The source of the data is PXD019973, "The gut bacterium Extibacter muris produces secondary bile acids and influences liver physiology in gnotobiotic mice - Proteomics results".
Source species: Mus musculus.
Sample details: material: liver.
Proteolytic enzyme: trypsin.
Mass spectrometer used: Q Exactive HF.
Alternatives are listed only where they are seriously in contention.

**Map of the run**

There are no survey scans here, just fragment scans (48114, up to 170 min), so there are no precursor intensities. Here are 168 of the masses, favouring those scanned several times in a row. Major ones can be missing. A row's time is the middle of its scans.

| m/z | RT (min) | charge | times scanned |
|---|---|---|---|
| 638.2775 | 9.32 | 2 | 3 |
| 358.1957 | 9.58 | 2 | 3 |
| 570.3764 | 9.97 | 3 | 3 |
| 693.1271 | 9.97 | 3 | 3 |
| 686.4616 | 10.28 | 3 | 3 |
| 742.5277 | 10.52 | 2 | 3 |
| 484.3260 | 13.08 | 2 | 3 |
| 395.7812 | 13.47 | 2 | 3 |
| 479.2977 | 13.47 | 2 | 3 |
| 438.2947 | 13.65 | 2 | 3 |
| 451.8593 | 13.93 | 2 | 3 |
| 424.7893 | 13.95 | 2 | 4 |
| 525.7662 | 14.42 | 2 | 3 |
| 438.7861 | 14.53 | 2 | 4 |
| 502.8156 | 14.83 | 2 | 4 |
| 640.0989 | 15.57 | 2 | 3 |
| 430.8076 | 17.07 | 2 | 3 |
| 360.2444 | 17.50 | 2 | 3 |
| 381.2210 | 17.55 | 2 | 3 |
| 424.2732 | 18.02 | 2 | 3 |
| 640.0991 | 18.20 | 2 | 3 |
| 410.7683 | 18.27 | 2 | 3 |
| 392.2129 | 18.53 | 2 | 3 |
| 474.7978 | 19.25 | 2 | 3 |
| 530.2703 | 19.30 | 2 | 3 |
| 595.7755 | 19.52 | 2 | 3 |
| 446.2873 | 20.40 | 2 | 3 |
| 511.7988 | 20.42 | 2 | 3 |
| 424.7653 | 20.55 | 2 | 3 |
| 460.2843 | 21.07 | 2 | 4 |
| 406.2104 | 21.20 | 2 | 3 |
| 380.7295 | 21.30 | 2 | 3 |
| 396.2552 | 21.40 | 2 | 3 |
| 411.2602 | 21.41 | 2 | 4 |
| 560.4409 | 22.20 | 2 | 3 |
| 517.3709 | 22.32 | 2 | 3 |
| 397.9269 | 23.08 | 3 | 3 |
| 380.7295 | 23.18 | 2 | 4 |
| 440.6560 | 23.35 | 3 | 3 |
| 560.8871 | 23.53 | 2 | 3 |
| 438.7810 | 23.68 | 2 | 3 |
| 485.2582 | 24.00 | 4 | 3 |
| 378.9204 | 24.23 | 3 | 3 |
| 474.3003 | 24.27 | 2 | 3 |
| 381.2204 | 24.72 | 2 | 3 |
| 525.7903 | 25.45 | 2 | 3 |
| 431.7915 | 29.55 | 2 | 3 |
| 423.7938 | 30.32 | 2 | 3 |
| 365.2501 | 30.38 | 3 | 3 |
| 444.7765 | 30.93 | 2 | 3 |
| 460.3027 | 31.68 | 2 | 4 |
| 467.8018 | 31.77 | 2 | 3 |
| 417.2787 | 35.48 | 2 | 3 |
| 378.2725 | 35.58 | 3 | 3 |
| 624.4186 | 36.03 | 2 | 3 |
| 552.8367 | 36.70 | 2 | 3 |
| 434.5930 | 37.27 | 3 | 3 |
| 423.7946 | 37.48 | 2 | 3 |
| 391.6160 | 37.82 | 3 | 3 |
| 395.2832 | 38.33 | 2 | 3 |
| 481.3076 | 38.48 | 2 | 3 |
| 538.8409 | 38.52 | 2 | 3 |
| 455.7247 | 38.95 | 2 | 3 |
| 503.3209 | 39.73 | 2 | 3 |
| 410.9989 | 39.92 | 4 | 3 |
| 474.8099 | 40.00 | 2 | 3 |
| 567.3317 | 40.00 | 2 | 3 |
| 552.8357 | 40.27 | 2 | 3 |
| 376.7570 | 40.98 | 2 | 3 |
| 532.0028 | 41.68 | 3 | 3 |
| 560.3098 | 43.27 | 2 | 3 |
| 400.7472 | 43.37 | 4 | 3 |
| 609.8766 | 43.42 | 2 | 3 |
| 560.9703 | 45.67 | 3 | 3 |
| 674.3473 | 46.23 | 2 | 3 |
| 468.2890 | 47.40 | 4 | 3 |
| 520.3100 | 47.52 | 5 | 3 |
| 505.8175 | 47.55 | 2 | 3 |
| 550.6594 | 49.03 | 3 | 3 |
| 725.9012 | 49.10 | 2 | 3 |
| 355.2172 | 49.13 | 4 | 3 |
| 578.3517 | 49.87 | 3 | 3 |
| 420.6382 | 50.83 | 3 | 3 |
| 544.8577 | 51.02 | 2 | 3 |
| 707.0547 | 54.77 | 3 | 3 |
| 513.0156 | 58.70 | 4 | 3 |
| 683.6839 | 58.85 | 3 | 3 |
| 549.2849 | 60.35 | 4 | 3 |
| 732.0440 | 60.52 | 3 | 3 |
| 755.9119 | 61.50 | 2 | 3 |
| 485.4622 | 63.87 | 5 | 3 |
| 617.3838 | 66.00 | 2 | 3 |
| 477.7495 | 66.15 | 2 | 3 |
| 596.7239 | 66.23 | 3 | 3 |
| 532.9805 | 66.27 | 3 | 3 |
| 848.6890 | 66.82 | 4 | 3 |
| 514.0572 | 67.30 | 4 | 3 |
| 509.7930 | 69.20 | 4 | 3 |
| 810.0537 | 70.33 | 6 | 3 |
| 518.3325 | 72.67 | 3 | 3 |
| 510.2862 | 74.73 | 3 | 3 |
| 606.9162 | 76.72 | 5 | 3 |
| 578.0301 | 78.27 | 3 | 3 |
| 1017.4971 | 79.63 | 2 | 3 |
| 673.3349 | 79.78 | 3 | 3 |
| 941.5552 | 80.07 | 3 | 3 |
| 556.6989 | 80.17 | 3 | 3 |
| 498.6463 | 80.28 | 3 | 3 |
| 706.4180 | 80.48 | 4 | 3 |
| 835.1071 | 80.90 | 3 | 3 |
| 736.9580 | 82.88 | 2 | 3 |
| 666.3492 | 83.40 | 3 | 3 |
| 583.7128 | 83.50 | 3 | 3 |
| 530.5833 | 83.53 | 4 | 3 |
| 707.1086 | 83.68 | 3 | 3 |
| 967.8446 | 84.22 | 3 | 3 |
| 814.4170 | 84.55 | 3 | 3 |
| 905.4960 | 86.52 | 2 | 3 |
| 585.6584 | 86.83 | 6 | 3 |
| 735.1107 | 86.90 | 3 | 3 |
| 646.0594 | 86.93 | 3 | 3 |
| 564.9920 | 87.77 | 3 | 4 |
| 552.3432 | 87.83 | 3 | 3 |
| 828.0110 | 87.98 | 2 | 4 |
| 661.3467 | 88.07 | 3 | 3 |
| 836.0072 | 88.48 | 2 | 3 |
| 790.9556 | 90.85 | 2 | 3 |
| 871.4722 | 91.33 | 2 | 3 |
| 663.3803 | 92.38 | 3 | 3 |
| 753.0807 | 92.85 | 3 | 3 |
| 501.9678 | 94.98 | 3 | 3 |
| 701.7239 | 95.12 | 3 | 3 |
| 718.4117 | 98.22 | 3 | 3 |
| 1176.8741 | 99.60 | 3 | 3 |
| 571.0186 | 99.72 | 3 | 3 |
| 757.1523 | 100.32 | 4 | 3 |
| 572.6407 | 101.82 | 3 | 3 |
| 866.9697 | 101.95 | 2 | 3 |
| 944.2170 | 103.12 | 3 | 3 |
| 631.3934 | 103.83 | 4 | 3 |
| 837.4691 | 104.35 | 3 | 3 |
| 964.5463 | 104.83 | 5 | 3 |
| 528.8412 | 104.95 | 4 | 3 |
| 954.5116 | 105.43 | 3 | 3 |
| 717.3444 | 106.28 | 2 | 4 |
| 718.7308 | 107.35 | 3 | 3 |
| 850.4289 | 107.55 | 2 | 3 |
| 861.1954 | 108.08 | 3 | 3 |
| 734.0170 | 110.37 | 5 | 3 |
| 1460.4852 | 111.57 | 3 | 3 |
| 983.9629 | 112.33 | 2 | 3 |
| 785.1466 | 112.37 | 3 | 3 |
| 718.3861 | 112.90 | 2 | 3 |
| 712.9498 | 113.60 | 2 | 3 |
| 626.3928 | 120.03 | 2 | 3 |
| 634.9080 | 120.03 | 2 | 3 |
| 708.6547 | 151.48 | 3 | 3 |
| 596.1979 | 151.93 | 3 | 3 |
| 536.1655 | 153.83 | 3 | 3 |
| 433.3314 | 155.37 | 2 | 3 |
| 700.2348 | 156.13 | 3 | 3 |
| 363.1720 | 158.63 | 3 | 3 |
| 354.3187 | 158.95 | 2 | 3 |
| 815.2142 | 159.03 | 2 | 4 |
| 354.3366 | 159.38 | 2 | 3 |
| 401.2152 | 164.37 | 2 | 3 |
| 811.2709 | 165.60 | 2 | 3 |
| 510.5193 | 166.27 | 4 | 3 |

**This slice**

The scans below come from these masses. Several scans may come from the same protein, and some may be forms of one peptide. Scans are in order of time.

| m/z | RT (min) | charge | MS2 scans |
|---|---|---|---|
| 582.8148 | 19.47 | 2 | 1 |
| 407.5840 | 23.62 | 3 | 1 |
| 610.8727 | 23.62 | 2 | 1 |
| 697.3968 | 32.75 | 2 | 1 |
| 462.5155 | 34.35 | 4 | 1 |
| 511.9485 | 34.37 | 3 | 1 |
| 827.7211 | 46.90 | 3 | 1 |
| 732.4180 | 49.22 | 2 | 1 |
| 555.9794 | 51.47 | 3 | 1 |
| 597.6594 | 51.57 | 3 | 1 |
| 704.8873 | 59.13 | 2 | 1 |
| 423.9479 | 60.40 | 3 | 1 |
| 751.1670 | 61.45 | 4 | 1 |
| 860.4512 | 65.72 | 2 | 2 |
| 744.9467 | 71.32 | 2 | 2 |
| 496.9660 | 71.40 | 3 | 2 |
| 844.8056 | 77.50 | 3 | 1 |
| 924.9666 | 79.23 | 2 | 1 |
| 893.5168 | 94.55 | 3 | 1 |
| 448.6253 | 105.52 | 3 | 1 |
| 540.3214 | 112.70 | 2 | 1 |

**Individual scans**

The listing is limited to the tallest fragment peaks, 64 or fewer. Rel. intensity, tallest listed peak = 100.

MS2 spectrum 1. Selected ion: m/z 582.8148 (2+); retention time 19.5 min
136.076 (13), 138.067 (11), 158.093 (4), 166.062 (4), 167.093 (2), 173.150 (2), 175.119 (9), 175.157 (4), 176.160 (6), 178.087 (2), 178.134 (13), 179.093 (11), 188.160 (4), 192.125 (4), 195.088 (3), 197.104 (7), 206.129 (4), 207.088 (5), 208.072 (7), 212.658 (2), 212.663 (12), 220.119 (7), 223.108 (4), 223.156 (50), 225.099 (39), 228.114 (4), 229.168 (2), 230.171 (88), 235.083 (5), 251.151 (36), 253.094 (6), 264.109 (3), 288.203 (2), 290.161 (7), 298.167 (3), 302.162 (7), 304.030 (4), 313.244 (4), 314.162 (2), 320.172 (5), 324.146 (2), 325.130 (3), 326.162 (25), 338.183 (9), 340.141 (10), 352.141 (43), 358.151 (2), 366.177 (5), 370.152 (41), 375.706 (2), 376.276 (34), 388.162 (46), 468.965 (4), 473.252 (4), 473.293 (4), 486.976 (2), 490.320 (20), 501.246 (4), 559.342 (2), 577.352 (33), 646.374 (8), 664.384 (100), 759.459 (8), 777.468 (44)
Fragment matches: 664.384 = y4+; 230.171 = tag ion; 223.156 = internal-HL-CO; 388.162 = b3+; 777.468 = y5+; 370.152 = b3-H2O+; 225.099 = internal-SH; 251.151 = internal-HL; 376.276 = y1+; 577.352 = y3+; 490.320 = y2+; 136.076 = immonium Y; 338.183 = internal-SHL; 646.374 = y4-H2O+; 759.459 = y5-H2O+; 197.104 = internal-SH-CO; 207.088 = internal-SH-H2O; 320.172 = internal-SHL-H2O; 223.108 = a2+; 473.293 = y2-NH3+; 473.252 = a4+; 501.246 = b4+; 559.342 = y3-H2O+
Peptide matches: {"YSHLSSNK(tmt)": 0.99}
Source protein: Peroxisomal coenzyme A diphosphatase NUDT7 (Nudt7, Q99P30)

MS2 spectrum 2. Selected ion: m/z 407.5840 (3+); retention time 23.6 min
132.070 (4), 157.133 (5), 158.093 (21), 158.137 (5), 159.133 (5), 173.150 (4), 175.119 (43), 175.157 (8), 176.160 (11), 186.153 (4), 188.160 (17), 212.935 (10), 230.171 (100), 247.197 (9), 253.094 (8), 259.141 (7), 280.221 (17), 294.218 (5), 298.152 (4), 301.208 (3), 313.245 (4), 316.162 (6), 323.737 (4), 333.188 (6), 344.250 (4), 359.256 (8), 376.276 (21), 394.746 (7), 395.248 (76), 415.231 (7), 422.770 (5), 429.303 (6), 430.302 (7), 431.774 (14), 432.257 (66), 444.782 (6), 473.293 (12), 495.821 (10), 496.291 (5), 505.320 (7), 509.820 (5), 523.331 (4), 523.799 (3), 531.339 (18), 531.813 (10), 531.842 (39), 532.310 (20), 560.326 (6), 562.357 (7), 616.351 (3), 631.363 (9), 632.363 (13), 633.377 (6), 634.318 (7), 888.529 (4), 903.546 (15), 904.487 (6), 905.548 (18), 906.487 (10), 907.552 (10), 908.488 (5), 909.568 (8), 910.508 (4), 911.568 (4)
Fragment matches: 230.171 = tag ion; 395.248 = b3++; 432.257 = y4+; 175.119 = y1+; 158.093 = y1-NH3+; 473.293 = b5++; 634.318 = y6+; 415.231 = y4-NH3+; 259.141 = y2-NH3+; 444.782 = b4++; 316.162 = y3-NH3+; 333.188 = y3+; 294.218 = b1++
Peptide matches: {"(tmt)-K(tmt)SDVGTR": 0.99}
Source protein: Peroxisomal coenzyme A diphosphatase NUDT7 (Nudt7, Q99P30)

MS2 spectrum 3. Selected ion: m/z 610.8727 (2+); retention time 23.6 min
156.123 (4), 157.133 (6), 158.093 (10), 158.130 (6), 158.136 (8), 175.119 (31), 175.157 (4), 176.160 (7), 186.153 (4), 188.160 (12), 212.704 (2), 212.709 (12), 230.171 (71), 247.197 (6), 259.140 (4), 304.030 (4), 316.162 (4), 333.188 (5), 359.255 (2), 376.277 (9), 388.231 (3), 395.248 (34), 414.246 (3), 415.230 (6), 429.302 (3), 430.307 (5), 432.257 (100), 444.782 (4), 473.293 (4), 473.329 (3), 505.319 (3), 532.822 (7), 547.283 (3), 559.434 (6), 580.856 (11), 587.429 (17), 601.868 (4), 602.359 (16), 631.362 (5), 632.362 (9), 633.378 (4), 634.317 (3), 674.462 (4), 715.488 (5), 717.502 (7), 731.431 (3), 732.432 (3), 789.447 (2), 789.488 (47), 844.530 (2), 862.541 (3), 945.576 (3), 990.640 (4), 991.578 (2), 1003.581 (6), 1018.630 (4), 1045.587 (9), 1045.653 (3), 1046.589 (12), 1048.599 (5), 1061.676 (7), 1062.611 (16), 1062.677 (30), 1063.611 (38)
The same neutral mass as scan 2, at another charge and at about the same time. Recurring here: scan 2's b4++, b5++, y1+, y3+, y4+ and y6+.
Fragment matches: 432.257 = y4+; 230.171 = tag ion; 789.488 = b3+; 175.119 = y1+; 587.429 = b1+; 602.359 = precursor-NH3++; 158.093 = y1-NH3+; 559.434 = a1+; 415.230 = y4-NH3+; 333.188 = y3+; 674.462 = b2+; 259.140 = y2-NH3+; 316.162 = y3-NH3+; 601.868 = precursor-H2O++; 444.782 = b4++; 473.293 = b5++; 414.246 = y4-H2O+; 547.283 = y5+; 634.317 = y6+; 945.576 = b5+
Peptide matches: {"(tmt)-K(tmt)SDVGTR": 0.99}
Source protein: Peroxisomal coenzyme A diphosphatase NUDT7 (Nudt7, Q99P30)

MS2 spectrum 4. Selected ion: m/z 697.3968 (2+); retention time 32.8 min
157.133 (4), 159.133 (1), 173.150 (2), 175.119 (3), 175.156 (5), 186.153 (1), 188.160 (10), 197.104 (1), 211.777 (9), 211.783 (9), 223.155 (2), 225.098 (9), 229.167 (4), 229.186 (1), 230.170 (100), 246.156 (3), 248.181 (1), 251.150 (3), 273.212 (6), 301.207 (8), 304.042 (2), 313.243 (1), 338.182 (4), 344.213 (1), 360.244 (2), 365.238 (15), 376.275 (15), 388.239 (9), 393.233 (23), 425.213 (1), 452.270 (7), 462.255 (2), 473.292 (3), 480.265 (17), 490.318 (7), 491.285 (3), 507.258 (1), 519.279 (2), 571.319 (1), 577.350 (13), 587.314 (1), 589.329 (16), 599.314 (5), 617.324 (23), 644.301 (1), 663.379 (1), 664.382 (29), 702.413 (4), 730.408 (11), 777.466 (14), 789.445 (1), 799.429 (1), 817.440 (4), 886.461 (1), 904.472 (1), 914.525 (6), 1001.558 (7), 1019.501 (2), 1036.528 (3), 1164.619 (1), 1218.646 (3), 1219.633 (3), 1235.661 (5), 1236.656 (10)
Against scan 1, the neutral mass is about 229.16 Da heavier. The peaks in common include scan 1's y1+, y2+, y3+, y4+ and y5+. Shifted by that mass: scan 1's b3+ to 617.324, b4+ to 730.408.
Fragment matches: 230.170 = tag ion; 664.382 = y4+; 393.233 = b1+; 617.324 = b3+; 480.265 = b2+; 589.329 = a3+; 365.238 = a1+; 376.275 = y1+; 777.466 = y5+; 577.350 = y3+; 730.408 = b4+; 225.098 = internal-SH; 490.318 = y2+; 452.270 = a2+; 1001.558 = y7+; 914.525 = y6+; 599.314 = b3-H2O+; 702.413 = a4+; 338.182 = internal-SHL; 817.440 = b5+; 473.292 = y2-NH3+; 251.150 = internal-HL; 462.255 = b2-H2O+; 223.155 = internal-HL-CO; 197.104 = internal-SH-CO; 799.429 = b5-H2O+; 886.461 = b6-H2O+; 789.445 = a5+; 425.213 = internal-SHLS; 904.472 = b6+
Peptide matches: {"(tmt)-YSHLSSNK(tmt)": 0.99}
Source protein: Peroxisomal coenzyme A diphosphatase NUDT7 (Nudt7, Q99P30)

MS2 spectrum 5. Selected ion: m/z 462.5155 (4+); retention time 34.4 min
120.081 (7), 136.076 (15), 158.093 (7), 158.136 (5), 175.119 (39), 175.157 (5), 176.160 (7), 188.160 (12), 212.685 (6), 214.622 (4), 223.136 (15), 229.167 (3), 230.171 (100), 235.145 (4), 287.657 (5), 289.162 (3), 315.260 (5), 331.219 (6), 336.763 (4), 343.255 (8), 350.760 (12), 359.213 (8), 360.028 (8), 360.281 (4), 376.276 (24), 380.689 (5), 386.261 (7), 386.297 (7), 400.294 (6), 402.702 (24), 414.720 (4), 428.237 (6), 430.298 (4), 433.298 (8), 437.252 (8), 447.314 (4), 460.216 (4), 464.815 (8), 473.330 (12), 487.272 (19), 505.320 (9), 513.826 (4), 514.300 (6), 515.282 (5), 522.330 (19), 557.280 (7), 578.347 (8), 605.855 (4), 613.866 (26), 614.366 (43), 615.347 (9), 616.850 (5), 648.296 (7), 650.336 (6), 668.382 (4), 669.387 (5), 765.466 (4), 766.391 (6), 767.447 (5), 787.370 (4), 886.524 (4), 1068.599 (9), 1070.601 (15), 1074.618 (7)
Fragment matches: 230.171 = tag ion; 175.119 = y1+; 402.702 = y6++; 522.330 = b5++; 223.136 = y3++; 350.760 = b2++; 464.815 = b4++; 343.255 = b1+; 557.280 = y4-NH3+; 158.093 = y1-NH3+; 331.219 = y2+; 400.294 = b3++; 428.237 = y3-NH3+; 315.260 = a1+; 287.657 = y4++; 214.622 = y3-NH3++; 460.216 = y7++; 787.370 = y6-NH3+
Peptide matches: {"(tmt)-IK(tmt)VEN(deam)TEENRR": 0.99}
Source protein: Fructose-bisphosphate aldolase B (Aldob, Q91Y97)

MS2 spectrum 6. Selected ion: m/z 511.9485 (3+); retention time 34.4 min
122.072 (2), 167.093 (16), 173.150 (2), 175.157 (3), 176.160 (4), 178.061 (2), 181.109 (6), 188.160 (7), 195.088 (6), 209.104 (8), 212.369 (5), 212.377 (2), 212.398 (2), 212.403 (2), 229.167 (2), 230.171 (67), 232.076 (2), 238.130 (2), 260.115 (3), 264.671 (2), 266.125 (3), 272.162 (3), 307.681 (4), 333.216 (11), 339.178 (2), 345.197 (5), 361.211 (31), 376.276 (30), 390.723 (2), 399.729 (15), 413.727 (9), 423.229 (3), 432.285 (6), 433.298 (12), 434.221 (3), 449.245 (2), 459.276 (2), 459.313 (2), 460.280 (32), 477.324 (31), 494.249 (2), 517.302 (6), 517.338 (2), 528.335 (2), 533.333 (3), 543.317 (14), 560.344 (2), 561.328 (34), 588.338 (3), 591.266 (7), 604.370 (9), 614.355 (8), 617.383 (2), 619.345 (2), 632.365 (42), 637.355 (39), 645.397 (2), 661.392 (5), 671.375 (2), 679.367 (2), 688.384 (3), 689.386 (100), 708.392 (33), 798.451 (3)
Fragment matches: 689.386 = b5+; 230.171 = tag ion; 632.365 = b4+; 637.355 = y3+; 561.328 = b3+; 708.392 = y4+; 460.280 = b2+; 361.211 = b1+; 477.324 = y2+; 376.276 = y1+; 167.093 = internal-GH-CO; 543.317 = b3-H2O+; 333.216 = a1+; 413.727 = b6++; 604.370 = a4+; 614.355 = b4-H2O+; 209.104 = internal-HA; 195.088 = internal-GH; 181.109 = internal-HA-CO; 432.285 = a2+; 661.392 = a5+; 423.229 = y5++; 266.125 = internal-AGH; 533.333 = a3+; 272.162 = internal-VTA; 232.076 = internal-AC(cam); 671.375 = b5-H2O+; 459.313 = y2-H2O+; 619.345 = y3-H2O+; 449.245 = b7++
Peptide matches: {"(tmt)-MVTAGHAC(cam)TK(tmt)": 0.99}
Source protein: Fructose-bisphosphate aldolase B (Aldob, Q91Y97)

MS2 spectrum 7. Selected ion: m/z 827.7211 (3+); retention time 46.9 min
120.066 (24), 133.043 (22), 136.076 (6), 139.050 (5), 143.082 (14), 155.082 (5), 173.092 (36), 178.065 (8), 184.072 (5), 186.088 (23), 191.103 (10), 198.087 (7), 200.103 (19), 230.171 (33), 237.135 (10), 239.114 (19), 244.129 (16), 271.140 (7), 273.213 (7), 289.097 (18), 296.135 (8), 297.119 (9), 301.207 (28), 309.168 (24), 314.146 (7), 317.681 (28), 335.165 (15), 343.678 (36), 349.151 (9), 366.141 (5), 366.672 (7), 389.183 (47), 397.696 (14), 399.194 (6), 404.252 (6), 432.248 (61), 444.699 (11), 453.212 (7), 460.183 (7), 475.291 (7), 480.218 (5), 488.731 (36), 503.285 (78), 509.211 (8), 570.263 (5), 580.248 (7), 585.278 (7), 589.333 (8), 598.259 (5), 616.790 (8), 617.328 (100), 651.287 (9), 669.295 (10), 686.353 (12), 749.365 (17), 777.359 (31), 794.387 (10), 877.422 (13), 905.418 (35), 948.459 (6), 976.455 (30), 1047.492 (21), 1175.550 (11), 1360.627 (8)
Fragment matches: 617.328 = b4+; 503.285 = b3+; 432.248 = b2+; 173.092 = y2-H2O+; 905.418 = b6+; 230.171 = tag ion; 777.359 = b5+; 976.455 = b7+; 301.207 = b1+; 120.066 = y1+; 186.088 = internal-AN; 133.043 = immonium C(cam); 1047.492 = b8+; 239.114 = internal-HT; 200.103 = internal-QA; 289.097 = internal-C(cam)Q; 749.365 = a5+; 244.129 = y3-H2O+; 143.082 = internal-AA; 877.422 = a6+; 1175.550 = b9+; 191.103 = y2+; 237.135 = internal-VH; 349.151 = internal-GQY; 1360.627 = b11+; 296.135 = internal-HTG; 589.333 = a4+; 475.291 = a3+; 273.213 = a1+; 271.140 = internal-QAA; 314.146 = internal-QGQ; 948.459 = a7+; 136.076 = immonium Y; 404.252 = a2+
Peptide matches: {"(tmt)-AMANC(cam)QAAQGQYVHTGSSGAAAT": 0.99}
Source protein: Fructose-bisphosphate aldolase B (Aldob, Q91Y97)

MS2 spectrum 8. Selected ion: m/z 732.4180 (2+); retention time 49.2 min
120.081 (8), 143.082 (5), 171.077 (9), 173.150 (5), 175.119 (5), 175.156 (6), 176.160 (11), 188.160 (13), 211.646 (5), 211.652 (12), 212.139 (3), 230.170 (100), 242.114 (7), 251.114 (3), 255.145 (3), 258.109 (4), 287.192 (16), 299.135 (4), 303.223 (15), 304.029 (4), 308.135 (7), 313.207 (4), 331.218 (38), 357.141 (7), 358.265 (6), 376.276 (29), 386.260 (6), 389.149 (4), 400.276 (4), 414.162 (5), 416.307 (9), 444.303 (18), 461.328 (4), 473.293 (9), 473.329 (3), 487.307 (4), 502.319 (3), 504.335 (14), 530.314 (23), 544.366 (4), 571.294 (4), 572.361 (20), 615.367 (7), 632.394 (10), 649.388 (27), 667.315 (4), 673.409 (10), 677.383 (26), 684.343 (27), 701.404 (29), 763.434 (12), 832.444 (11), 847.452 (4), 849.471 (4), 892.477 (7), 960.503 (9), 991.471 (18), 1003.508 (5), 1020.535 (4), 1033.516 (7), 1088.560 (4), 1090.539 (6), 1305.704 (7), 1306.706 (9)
Fragment matches: 230.170 = tag ion; 331.218 = b1+; 701.404 = b4+; 376.276 = y1+; 572.361 = b3+; 444.303 = b2+; 303.223 = a1+; 504.335 = y2+; 763.434 = y4+; 832.444 = b5+; 673.409 = a4+; 632.394 = y3+; 416.307 = a2+; 960.503 = b6+; 615.367 = y3-NH3+; 892.477 = y5+; 358.265 = y1-H2O+; 1003.508 = y6-NH3+; 544.366 = a3+; 389.149 = internal-QEM; 487.307 = y2-NH3+; 1088.560 = b7+; 1020.535 = y6+
Peptide matches: {"(tmt)-TIQEMQQK(tmt)": 0.99}
Source protein: Alpha-actinin-4 (Actn4, P57780)

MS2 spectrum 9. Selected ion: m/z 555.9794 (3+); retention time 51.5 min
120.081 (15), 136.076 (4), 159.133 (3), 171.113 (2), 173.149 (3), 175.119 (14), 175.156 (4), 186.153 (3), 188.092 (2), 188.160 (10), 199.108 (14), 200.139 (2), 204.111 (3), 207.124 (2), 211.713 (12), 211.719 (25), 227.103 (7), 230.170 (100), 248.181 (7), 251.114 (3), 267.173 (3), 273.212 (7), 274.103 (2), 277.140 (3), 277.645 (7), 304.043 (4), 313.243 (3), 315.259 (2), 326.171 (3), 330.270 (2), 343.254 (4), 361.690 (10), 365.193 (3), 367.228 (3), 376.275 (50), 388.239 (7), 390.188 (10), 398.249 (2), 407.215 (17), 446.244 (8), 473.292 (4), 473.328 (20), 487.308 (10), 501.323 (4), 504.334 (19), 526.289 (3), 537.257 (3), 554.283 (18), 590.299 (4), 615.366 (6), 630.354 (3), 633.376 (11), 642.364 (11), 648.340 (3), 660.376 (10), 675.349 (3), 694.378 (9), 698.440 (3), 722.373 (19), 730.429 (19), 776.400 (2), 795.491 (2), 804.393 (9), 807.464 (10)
Fragment matches: 230.170 = tag ion; 376.275 = y1+; 504.334 = y2+; 722.373 = b6+; 730.429 = y4+; 554.283 = b4+; 407.215 = b3+; 120.081 = immonium F; 633.376 = y3+; 390.188 = b3-NH3+; 361.690 = b6++; 487.308 = y2-NH3+; 694.378 = a6+; 277.645 = b4++; 615.366 = y3-H2O+; 326.171 = b5++; 537.257 = b4-NH3+; 526.289 = a4+; 251.114 = b2+; 204.111 = b3++
Peptide matches: {"(ac)-AHRFPALTPEQK(tmt)": 0.99}
Source protein: Fructose-bisphosphate aldolase B (Aldob, Q91Y97)

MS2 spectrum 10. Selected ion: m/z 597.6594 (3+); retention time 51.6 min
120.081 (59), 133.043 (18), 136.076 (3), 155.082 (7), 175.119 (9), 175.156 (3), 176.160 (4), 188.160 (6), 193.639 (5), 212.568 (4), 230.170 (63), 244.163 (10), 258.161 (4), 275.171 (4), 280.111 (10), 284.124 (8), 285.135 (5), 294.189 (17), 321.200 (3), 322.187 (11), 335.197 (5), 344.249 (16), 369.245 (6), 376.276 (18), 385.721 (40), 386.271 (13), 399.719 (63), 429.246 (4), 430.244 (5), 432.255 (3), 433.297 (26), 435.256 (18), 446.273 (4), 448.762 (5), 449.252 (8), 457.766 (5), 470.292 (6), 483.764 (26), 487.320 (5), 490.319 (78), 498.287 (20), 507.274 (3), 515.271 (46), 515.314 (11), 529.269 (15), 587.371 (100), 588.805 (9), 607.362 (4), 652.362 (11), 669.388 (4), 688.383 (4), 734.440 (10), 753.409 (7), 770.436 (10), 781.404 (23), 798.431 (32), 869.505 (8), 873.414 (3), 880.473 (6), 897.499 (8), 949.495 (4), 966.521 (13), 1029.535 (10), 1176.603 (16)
Fragment matches: 587.371 = y4+; 490.319 = y3+; 399.719 = b5++; 230.170 = tag ion; 120.081 = immonium F; 798.431 = b5+; 433.297 = y2+; 781.404 = b5-NH3+; 498.287 = b2-NH3+; 133.043 = immonium C(cam); 376.276 = y1+; 294.189 = y4++; 529.269 = b7++; 386.271 = b1+; 652.362 = b4-NH3+; 515.314 = b2+; 770.436 = a5+; 734.440 = y5+; 449.252 = b6++; 897.499 = b6+; 284.124 = internal-EPG; 869.505 = a6+; 155.082 = internal-PG; 880.473 = b6-NH3+; 335.197 = b4++; 487.320 = a2+; 193.639 = b1++; 669.388 = b4+; 258.161 = b2++
Peptide matches: {"(tmt)-REPGEVC(cam)FPGGK(tmt)": 0.99}
Source protein: Peroxisomal coenzyme A diphosphatase NUDT7 (Nudt7, Q99P30)

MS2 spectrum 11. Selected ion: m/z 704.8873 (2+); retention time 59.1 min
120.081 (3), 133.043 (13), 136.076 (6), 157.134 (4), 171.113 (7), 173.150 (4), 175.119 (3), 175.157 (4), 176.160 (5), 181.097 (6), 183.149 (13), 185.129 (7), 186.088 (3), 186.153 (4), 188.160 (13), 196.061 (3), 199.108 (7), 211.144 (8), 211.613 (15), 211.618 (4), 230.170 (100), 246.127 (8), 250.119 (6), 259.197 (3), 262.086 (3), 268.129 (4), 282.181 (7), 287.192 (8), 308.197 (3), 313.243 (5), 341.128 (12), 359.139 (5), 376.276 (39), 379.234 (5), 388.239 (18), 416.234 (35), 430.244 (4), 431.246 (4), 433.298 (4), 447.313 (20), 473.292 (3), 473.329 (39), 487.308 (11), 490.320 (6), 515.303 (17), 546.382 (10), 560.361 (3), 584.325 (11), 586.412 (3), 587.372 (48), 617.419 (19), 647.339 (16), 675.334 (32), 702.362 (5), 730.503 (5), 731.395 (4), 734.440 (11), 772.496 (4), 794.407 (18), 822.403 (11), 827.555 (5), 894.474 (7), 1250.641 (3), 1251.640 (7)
Compared with scan 10, this peptide measures about 382.20 Da lighter. Recurring here: scan 10's y1+, y2+, y3+, y4+ and y5+. Shifted by that mass: that scan's b4+ to 287.192 (b1+ here), b5+ to 416.234 (b2+ here), b6+ to 515.303 (b3+ here).
Fragment matches: 230.170 = tag ion; 587.372 = y4+; 376.276 = y1+; 416.234 = b2+; 675.334 = b4+; 794.407 = a5+; 388.239 = a2+; 515.303 = b3+; 647.339 = a4+; 133.043 = immonium C(cam); 487.308 = a3+; 822.403 = b5+; 734.440 = y5+; 287.192 = b1+; 894.474 = y6+; 490.320 = y3+; 433.298 = y2+; 473.292 = y3-NH3+; 120.081 = immonium F; 259.197 = a1+
Peptide matches: {"(tmt)-GEVC(cam)FPGGK(tmt)": 0.99}
Source protein: Peroxisomal coenzyme A diphosphatase NUDT7 (Nudt7, Q99P30)

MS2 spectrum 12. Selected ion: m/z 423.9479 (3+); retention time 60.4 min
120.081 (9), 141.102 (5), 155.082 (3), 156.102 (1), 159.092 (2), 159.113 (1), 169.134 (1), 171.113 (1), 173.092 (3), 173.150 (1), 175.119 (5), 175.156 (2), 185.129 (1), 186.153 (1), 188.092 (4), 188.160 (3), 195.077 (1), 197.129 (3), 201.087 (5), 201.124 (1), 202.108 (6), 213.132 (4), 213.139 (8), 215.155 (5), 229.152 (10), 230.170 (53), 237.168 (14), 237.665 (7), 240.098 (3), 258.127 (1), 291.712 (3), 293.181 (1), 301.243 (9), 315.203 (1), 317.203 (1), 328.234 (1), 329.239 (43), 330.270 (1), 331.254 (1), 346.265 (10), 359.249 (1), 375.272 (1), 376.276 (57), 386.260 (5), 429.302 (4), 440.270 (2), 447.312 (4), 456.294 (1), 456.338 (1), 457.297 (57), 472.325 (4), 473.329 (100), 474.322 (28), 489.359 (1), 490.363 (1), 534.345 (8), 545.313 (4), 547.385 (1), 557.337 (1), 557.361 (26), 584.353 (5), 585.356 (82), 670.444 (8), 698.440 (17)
Fragment matches: 473.329 = y2+; 585.356 = b3+; 457.297 = b2+; 376.276 = y1+; 230.170 = tag ion; 329.239 = b1+; 557.361 = a3+; 698.440 = b4+; 237.168 = y2++; 301.243 = a1+; 670.444 = a4+; 429.302 = a2+; 197.129 = internal-VP; 440.270 = b2-NH3+; 169.134 = internal-VP-CO; 359.249 = y1-NH3+
Peptide matches: {"(tmt)-VQQLVPK(tmt)": 0.99}
Source protein: Alpha-actinin-4 (Actn4, P57780)

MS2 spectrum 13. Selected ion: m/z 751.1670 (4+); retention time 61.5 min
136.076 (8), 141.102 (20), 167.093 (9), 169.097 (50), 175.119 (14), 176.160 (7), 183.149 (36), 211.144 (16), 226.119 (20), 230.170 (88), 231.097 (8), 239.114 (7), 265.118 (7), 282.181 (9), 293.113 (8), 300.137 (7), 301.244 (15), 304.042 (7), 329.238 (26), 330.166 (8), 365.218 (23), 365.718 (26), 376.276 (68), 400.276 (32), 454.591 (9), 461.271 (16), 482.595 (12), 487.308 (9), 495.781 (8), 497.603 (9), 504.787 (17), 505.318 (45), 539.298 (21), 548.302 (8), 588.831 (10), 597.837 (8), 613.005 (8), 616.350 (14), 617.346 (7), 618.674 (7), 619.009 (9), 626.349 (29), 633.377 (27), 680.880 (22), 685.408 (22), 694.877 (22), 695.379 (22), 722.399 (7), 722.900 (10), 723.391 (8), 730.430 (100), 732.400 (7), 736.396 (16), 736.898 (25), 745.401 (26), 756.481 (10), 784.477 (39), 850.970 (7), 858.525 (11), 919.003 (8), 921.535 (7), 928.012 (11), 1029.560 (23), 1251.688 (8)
Fragment matches: 230.170 = tag ion; 376.276 = y1+; 400.276 = b2+; 626.349 = y10++; 329.238 = b1+; 695.379 = y11++ isotope; 694.877 = y11++; 301.244 = a1+; 487.308 = b3+; 136.076 = immonium Y; 1251.688 = y10+
Peptide matches: {"(tmt)-VASIEIGPVSGQIMHAIGEEGGYVK(tmt) isolated at M+2": 0.40, "something else": 0.60}
Source protein: Titin (Ttn, A2ASS6), if the peptide is right

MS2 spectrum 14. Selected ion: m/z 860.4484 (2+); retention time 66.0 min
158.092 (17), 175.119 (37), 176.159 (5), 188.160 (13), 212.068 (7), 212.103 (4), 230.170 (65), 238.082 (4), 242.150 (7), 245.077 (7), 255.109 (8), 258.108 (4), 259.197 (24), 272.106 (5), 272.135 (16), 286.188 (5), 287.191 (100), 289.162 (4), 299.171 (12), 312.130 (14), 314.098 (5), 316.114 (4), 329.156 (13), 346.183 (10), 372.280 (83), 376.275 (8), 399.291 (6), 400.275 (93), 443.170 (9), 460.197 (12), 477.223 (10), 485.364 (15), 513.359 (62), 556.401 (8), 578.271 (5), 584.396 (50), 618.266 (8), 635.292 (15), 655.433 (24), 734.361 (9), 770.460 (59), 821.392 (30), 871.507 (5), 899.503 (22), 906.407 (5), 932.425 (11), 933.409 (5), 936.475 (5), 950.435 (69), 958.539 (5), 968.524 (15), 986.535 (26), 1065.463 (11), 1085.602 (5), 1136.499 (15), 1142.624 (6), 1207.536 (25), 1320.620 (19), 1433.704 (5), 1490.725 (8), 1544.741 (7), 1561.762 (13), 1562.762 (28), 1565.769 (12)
Fragment matches: 287.191 = b1+; 400.275 = b2+; 372.280 = a2+; 950.435 = y9+; 230.170 = tag ion; 513.359 = b3+; 770.460 = b6+; 584.396 = b4+; 175.119 = y1+; 821.392 = y8+; 986.535 = b8+; 1207.536 = y12+; 655.433 = b5+; 259.197 = a1+; 899.503 = b7+; 1320.620 = y13+; 158.092 = y1-NH3+; 272.135 = y2-NH3+; 485.364 = a3+; 968.524 = b8-H2O+; 1136.499 = y11+; 635.292 = y6+; 329.156 = y3-NH3+; 460.197 = y4-NH3+; 1065.463 = y10+; 932.425 = y9-H2O+; 346.183 = y3+; 477.223 = y4+; 734.361 = y7+; 618.266 = y6-NH3+; 556.401 = a4+; 245.077 = internal-DE; 1142.624 = b10+; 871.507 = a7+; 933.409 = y9-NH3+; 1433.704 = y14+; 578.271 = y5+; 1085.602 = b9+; 958.539 = a8+; 316.114 = internal-ADE; 289.162 = y2+; 258.108 = internal-AAD
Peptide matches: {"(tmt)-GILAADESVGTMGNR": 0.99}
Source protein: Fructose-bisphosphate aldolase B (Aldob, Q91Y97)

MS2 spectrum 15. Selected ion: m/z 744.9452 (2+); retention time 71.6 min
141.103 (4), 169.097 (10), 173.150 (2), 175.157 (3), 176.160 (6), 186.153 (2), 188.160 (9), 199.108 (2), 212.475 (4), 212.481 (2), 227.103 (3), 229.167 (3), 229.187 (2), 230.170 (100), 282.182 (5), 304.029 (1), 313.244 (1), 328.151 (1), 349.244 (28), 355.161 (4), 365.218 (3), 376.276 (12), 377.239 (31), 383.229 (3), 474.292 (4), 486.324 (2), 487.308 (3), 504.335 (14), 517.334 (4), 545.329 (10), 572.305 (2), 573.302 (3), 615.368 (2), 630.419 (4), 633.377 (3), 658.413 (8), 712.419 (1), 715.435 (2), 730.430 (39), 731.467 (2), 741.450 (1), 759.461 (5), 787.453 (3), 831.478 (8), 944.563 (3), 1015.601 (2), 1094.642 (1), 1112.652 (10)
Against scan 9, this peptide measures about 177.04 Da lighter. Shared peaks include that scan's y1+, y2+, y3+ and y4+. Shifted by that mass: that scan's b4+ to 377.239 (b1+ here), b6+ to 545.329 (b3+ here).
Fragment matches: 230.170 = tag ion; 730.430 = y4+; 377.239 = b1+; 349.244 = a1+; 504.335 = y2+; 376.276 = y1+; 169.097 = internal-PA; 1112.652 = y8+; 545.329 = b3+; 658.413 = b4+; 831.478 = y5+; 282.182 = internal-PAL; 759.461 = b5+; 141.103 = internal-PA-CO; 517.334 = a3+; 630.419 = a4+; 355.161 = internal-PEQ; 474.292 = b2+; 487.308 = y2-NH3+; 227.103 = internal-PE; 633.377 = y3+; 944.563 = y6+; 383.229 = internal-PALT; 1015.601 = y7+; 731.467 = a5+; 199.108 = internal-TP; 486.324 = y2-H2O+; 615.368 = y3-H2O+; 741.450 = b5-H2O+; 712.419 = y4-H2O+; 1094.642 = y8-H2O+; 328.151 = internal-TPE
Peptide matches: {"(tmt)-FPALTPEQK(tmt)": 0.99}
Source protein: Fructose-bisphosphate aldolase B (Aldob, Q91Y97)

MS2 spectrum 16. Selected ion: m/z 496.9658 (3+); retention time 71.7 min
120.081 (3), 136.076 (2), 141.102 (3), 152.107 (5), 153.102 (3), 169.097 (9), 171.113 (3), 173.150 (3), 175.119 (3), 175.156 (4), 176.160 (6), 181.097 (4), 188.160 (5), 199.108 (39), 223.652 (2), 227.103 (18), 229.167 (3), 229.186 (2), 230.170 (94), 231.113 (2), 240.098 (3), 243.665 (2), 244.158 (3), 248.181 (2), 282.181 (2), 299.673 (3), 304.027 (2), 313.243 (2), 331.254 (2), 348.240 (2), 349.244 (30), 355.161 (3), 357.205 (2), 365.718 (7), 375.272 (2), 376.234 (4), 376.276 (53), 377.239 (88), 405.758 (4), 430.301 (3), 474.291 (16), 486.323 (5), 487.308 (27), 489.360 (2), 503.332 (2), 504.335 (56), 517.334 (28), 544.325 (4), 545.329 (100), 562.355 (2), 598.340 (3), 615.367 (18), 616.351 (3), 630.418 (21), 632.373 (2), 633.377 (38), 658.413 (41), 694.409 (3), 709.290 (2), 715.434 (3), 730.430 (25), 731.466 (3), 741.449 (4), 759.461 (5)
The same neutral mass as scan 15, in a different charge state and at about the same time. Shared peaks include scan 15's b2+, b3+, b4+, b5+, y1+, y2+, y3+ and y4+.
Fragment matches: 545.329 = b3+; 230.170 = tag ion; 377.239 = b1+; 504.335 = y2+; 376.276 = y1+; 658.413 = b4+; 199.108 = internal-TP; 633.377 = y3+; 349.244 = a1+; 517.334 = a3+; 487.308 = y2-NH3+; 730.430 = y4+; 630.418 = a4+; 227.103 = internal-PE; 615.367 = y3-H2O+; 474.291 = b2+; 169.097 = internal-PA; 365.718 = y4++; 486.323 = y2-H2O+; 759.461 = b5+; 741.449 = b5-H2O+; 181.097 = internal-TP-H2O; 244.158 = y2-NH3++; 120.081 = immonium F; 141.102 = internal-PA-CO; 731.466 = a5+; 355.161 = internal-PEQ; 616.351 = y3-NH3+; 171.113 = internal-TP-CO; 357.205 = y4-NH3++; 282.181 = internal-PAL
Peptide matches: {"(tmt)-FPALTPEQK(tmt)": 0.99}
Source protein: Fructose-bisphosphate aldolase B (Aldob, Q91Y97)

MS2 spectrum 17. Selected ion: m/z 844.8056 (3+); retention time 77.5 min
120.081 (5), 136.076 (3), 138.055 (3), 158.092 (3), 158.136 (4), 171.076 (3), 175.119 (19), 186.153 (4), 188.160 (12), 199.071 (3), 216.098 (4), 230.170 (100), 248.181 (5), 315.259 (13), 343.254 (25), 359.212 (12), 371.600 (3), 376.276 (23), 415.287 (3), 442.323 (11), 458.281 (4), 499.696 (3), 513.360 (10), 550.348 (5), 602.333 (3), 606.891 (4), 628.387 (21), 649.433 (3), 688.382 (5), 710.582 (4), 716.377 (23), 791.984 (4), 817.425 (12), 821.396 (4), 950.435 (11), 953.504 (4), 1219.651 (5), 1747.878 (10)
Compared with scan 14, the neutral mass is about 812.51 Da heavier. Shared peaks include that scan's y1+, y8+ and y9+.
Fragment matches: 230.170 = tag ion; 343.254 = b1+; 628.387 = b4+; 175.119 = y1+; 315.259 = a1+; 442.323 = b2+; 950.435 = y9+; 513.360 = b3+; 550.348 = b7++; 821.396 = y8+; 606.891 = b8++; 791.984 = b12++; 158.092 = y1-NH3+
Peptide matches: {"(tmt)-IVAN(deam)GK(tmt)GILAADESVGTMGNR": 0.90}
Source protein: Fructose-bisphosphate aldolase B (Aldob, Q91Y97)

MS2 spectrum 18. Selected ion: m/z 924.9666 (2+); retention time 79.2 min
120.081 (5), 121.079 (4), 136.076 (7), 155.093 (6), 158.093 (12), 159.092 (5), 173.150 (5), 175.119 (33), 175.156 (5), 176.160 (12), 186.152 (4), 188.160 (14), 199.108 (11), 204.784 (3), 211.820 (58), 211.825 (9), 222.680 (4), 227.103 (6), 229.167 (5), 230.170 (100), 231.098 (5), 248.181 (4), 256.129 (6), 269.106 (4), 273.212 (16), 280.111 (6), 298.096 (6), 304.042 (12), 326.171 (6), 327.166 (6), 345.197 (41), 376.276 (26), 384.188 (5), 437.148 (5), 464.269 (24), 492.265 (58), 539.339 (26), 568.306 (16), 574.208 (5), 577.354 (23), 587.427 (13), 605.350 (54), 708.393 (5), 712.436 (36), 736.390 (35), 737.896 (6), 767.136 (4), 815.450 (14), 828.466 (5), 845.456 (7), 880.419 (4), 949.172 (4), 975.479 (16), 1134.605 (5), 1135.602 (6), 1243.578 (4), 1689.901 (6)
Fragment matches: 230.170 = tag ion; 492.265 = b2+; 605.350 = b3+; 345.197 = b1+; 736.390 = b4+; 376.276 = y1+; 539.339 = y2+; 464.269 = a2+; 577.354 = a3+; 975.479 = y5+; 815.450 = y4+; 136.076 = immonium Y; 298.096 = internal-HC(cam); 574.208 = internal-HC(cam)FE; 437.148 = internal-C(cam)FE; 708.393 = a4+; 120.081 = immonium F; 1243.578 = y7+; 269.106 = internal-MH
Peptide matches: {"(tmt)-DFIMHC(cam)FEYK(tmt) isolated at M+1": 0.99}
Source protein: Peroxisomal coenzyme A diphosphatase NUDT7 (Nudt7, Q99P30)

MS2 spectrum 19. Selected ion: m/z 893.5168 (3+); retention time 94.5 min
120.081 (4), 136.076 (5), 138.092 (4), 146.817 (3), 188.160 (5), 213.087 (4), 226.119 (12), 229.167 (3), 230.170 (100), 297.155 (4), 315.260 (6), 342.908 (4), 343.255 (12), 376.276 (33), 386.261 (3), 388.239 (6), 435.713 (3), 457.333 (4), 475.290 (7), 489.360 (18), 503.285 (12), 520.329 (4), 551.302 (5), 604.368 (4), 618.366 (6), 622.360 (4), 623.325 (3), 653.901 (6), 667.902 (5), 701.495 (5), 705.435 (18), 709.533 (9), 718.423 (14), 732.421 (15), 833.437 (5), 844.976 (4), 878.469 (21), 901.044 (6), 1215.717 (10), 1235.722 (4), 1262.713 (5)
Fragment matches: 230.170 = tag ion; 376.276 = y1+; 878.469 = b5+; 705.435 = y4+; 489.360 = y2+; 732.421 = b8++; 343.255 = b1+; 226.119 = internal-PQ; 503.285 = b2+; 1215.717 = y9+; 475.290 = a2+; 315.260 = a1+; 618.366 = b6++; 901.044 = y12++; 667.902 = b7++; 844.976 = b10++; 1235.722 = b6+; 622.360 = a3+; 297.155 = internal-PQA; 120.081 = immonium F; 457.333 = internal-K(tmt)V
Peptide matches: {"(tmt)-LC(cam)FLDK(tmt)VEPQATISEIK(tmt)": 0.99}
Source protein: Very-long-chain enoyl-CoA reductase (Tecr, Q9CY27)

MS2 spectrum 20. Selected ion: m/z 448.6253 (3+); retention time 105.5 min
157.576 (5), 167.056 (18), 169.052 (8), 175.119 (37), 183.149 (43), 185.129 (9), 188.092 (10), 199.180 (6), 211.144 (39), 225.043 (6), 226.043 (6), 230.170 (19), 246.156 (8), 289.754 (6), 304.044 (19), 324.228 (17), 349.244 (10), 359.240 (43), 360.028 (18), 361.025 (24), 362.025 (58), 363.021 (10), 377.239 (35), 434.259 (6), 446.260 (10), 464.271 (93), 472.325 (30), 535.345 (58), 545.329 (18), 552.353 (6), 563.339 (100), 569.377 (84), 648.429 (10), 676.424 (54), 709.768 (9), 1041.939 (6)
Fragment matches: 563.339 = b3+; 464.271 = b2+; 569.377 = y5+; 535.345 = a3+; 676.424 = b4+; 183.149 = internal-PL-CO; 359.240 = y3+; 211.144 = internal-PL; 175.119 = y1+; 377.239 = b1+; 472.325 = y4+; 230.170 = tag ion; 545.329 = b3-H2O+; 324.228 = internal-PLL; 349.244 = a1+; 446.260 = b2-H2O+; 648.429 = a4+; 185.129 = internal-LA; 246.156 = y2+; 552.353 = y5-NH3+
Peptide matches: {"(tmt)-FSVLVPLLAR": 0.99}
Source protein: Peroxisomal coenzyme A diphosphatase NUDT7 (Nudt7, Q99P30)

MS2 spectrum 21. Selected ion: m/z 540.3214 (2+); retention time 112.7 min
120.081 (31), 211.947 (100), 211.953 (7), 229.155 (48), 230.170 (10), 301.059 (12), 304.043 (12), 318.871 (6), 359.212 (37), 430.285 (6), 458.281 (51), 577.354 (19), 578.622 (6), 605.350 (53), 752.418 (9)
Fragment matches: 605.350 = b3+; 458.281 = b2+; 229.155 = y2+; 359.212 = b1+; 120.081 = immonium F; 577.354 = a3+; 230.170 = tag ion; 752.418 = b4+; 430.285 = a2+
Peptide matches: {"(tmt)-EVFFVPL": 0.99}
Source protein: Peroxisomal coenzyme A diphosphatase NUDT7 (Nudt7, Q99P30)

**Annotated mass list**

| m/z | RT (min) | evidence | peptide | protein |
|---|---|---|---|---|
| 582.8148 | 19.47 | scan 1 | YSHLSSNK(tmt) | Nudt7 |
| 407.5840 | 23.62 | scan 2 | (tmt)-K(tmt)SDVGTR | Nudt7 |
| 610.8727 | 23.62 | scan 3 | (tmt)-K(tmt)SDVGTR | Nudt7 |
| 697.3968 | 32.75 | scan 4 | (tmt)-YSHLSSNK(tmt) | Nudt7 |
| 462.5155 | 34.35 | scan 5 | (tmt)-IK(tmt)VEN(deam)TEENRR | Aldob |
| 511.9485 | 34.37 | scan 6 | (tmt)-MVTAGHAC(cam)TK(tmt) | Aldob |
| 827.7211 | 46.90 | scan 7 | (tmt)-AMANC(cam)QAAQGQYVHTGSSGAAAT | Aldob |
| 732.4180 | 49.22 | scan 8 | (tmt)-TIQEMQQK(tmt) | Actn4 |
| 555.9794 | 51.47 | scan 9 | (ac)-AHRFPALTPEQK(tmt) | Aldob |
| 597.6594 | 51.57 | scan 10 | (tmt)-REPGEVC(cam)FPGGK(tmt) | Nudt7 |
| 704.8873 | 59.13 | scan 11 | (tmt)-GEVC(cam)FPGGK(tmt) | Nudt7 |
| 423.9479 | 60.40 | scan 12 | (tmt)-VQQLVPK(tmt) | Actn4 |
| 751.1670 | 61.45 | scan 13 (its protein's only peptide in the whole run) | (tmt)-VASIEIGPVSGQIMHAIGEEGGYVK(tmt) isolated at M+2 (only a guess) | Ttn, if the peptide is right (rests on one peptide) |
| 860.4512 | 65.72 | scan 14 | (tmt)-GILAADESVGTMGNR | Aldob |
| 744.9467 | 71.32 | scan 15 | (tmt)-FPALTPEQK(tmt) | Aldob |
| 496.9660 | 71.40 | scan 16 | (tmt)-FPALTPEQK(tmt) | Aldob |
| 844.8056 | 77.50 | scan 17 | (tmt)-IVAN(deam)GK(tmt)GILAADESVGTMGNR | Aldob |
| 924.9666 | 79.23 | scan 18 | (tmt)-DFIMHC(cam)FEYK(tmt) isolated at M+1 | Nudt7 |
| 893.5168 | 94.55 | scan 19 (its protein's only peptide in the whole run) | (tmt)-LC(cam)FLDK(tmt)VEPQATISEIK(tmt) | Tecr (rests on one peptide) |
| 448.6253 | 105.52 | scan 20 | (tmt)-FSVLVPLLAR | Nudt7 |
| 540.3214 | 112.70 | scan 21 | (tmt)-EVFFVPL | Nudt7 |

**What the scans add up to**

- Scans 1, 2, 3, 4, 10, 11, 18, 20 and 21: 7 peptides of Peroxisomal coenzyme A diphosphatase NUDT7 (Nudt7, Q99P30). These scans cover residues 25-49, 66-77, 143-149 and 169-178 of its 236 residues.
- Scans 5, 6, 7, 9, 14, 15, 16 and 17: 7 peptides of Fructose-bisphosphate aldolase B (Aldob, Q91Y97). These scans cover residues 2-13, 23-43, 47-57, 233-242 and 332-354 of its 364 residues.
- Scans 8 and 12: 2 peptides of Alpha-actinin-4 (Actn4, P57780). These scans cover residues 325-332 and 627-633 of its 912 residues.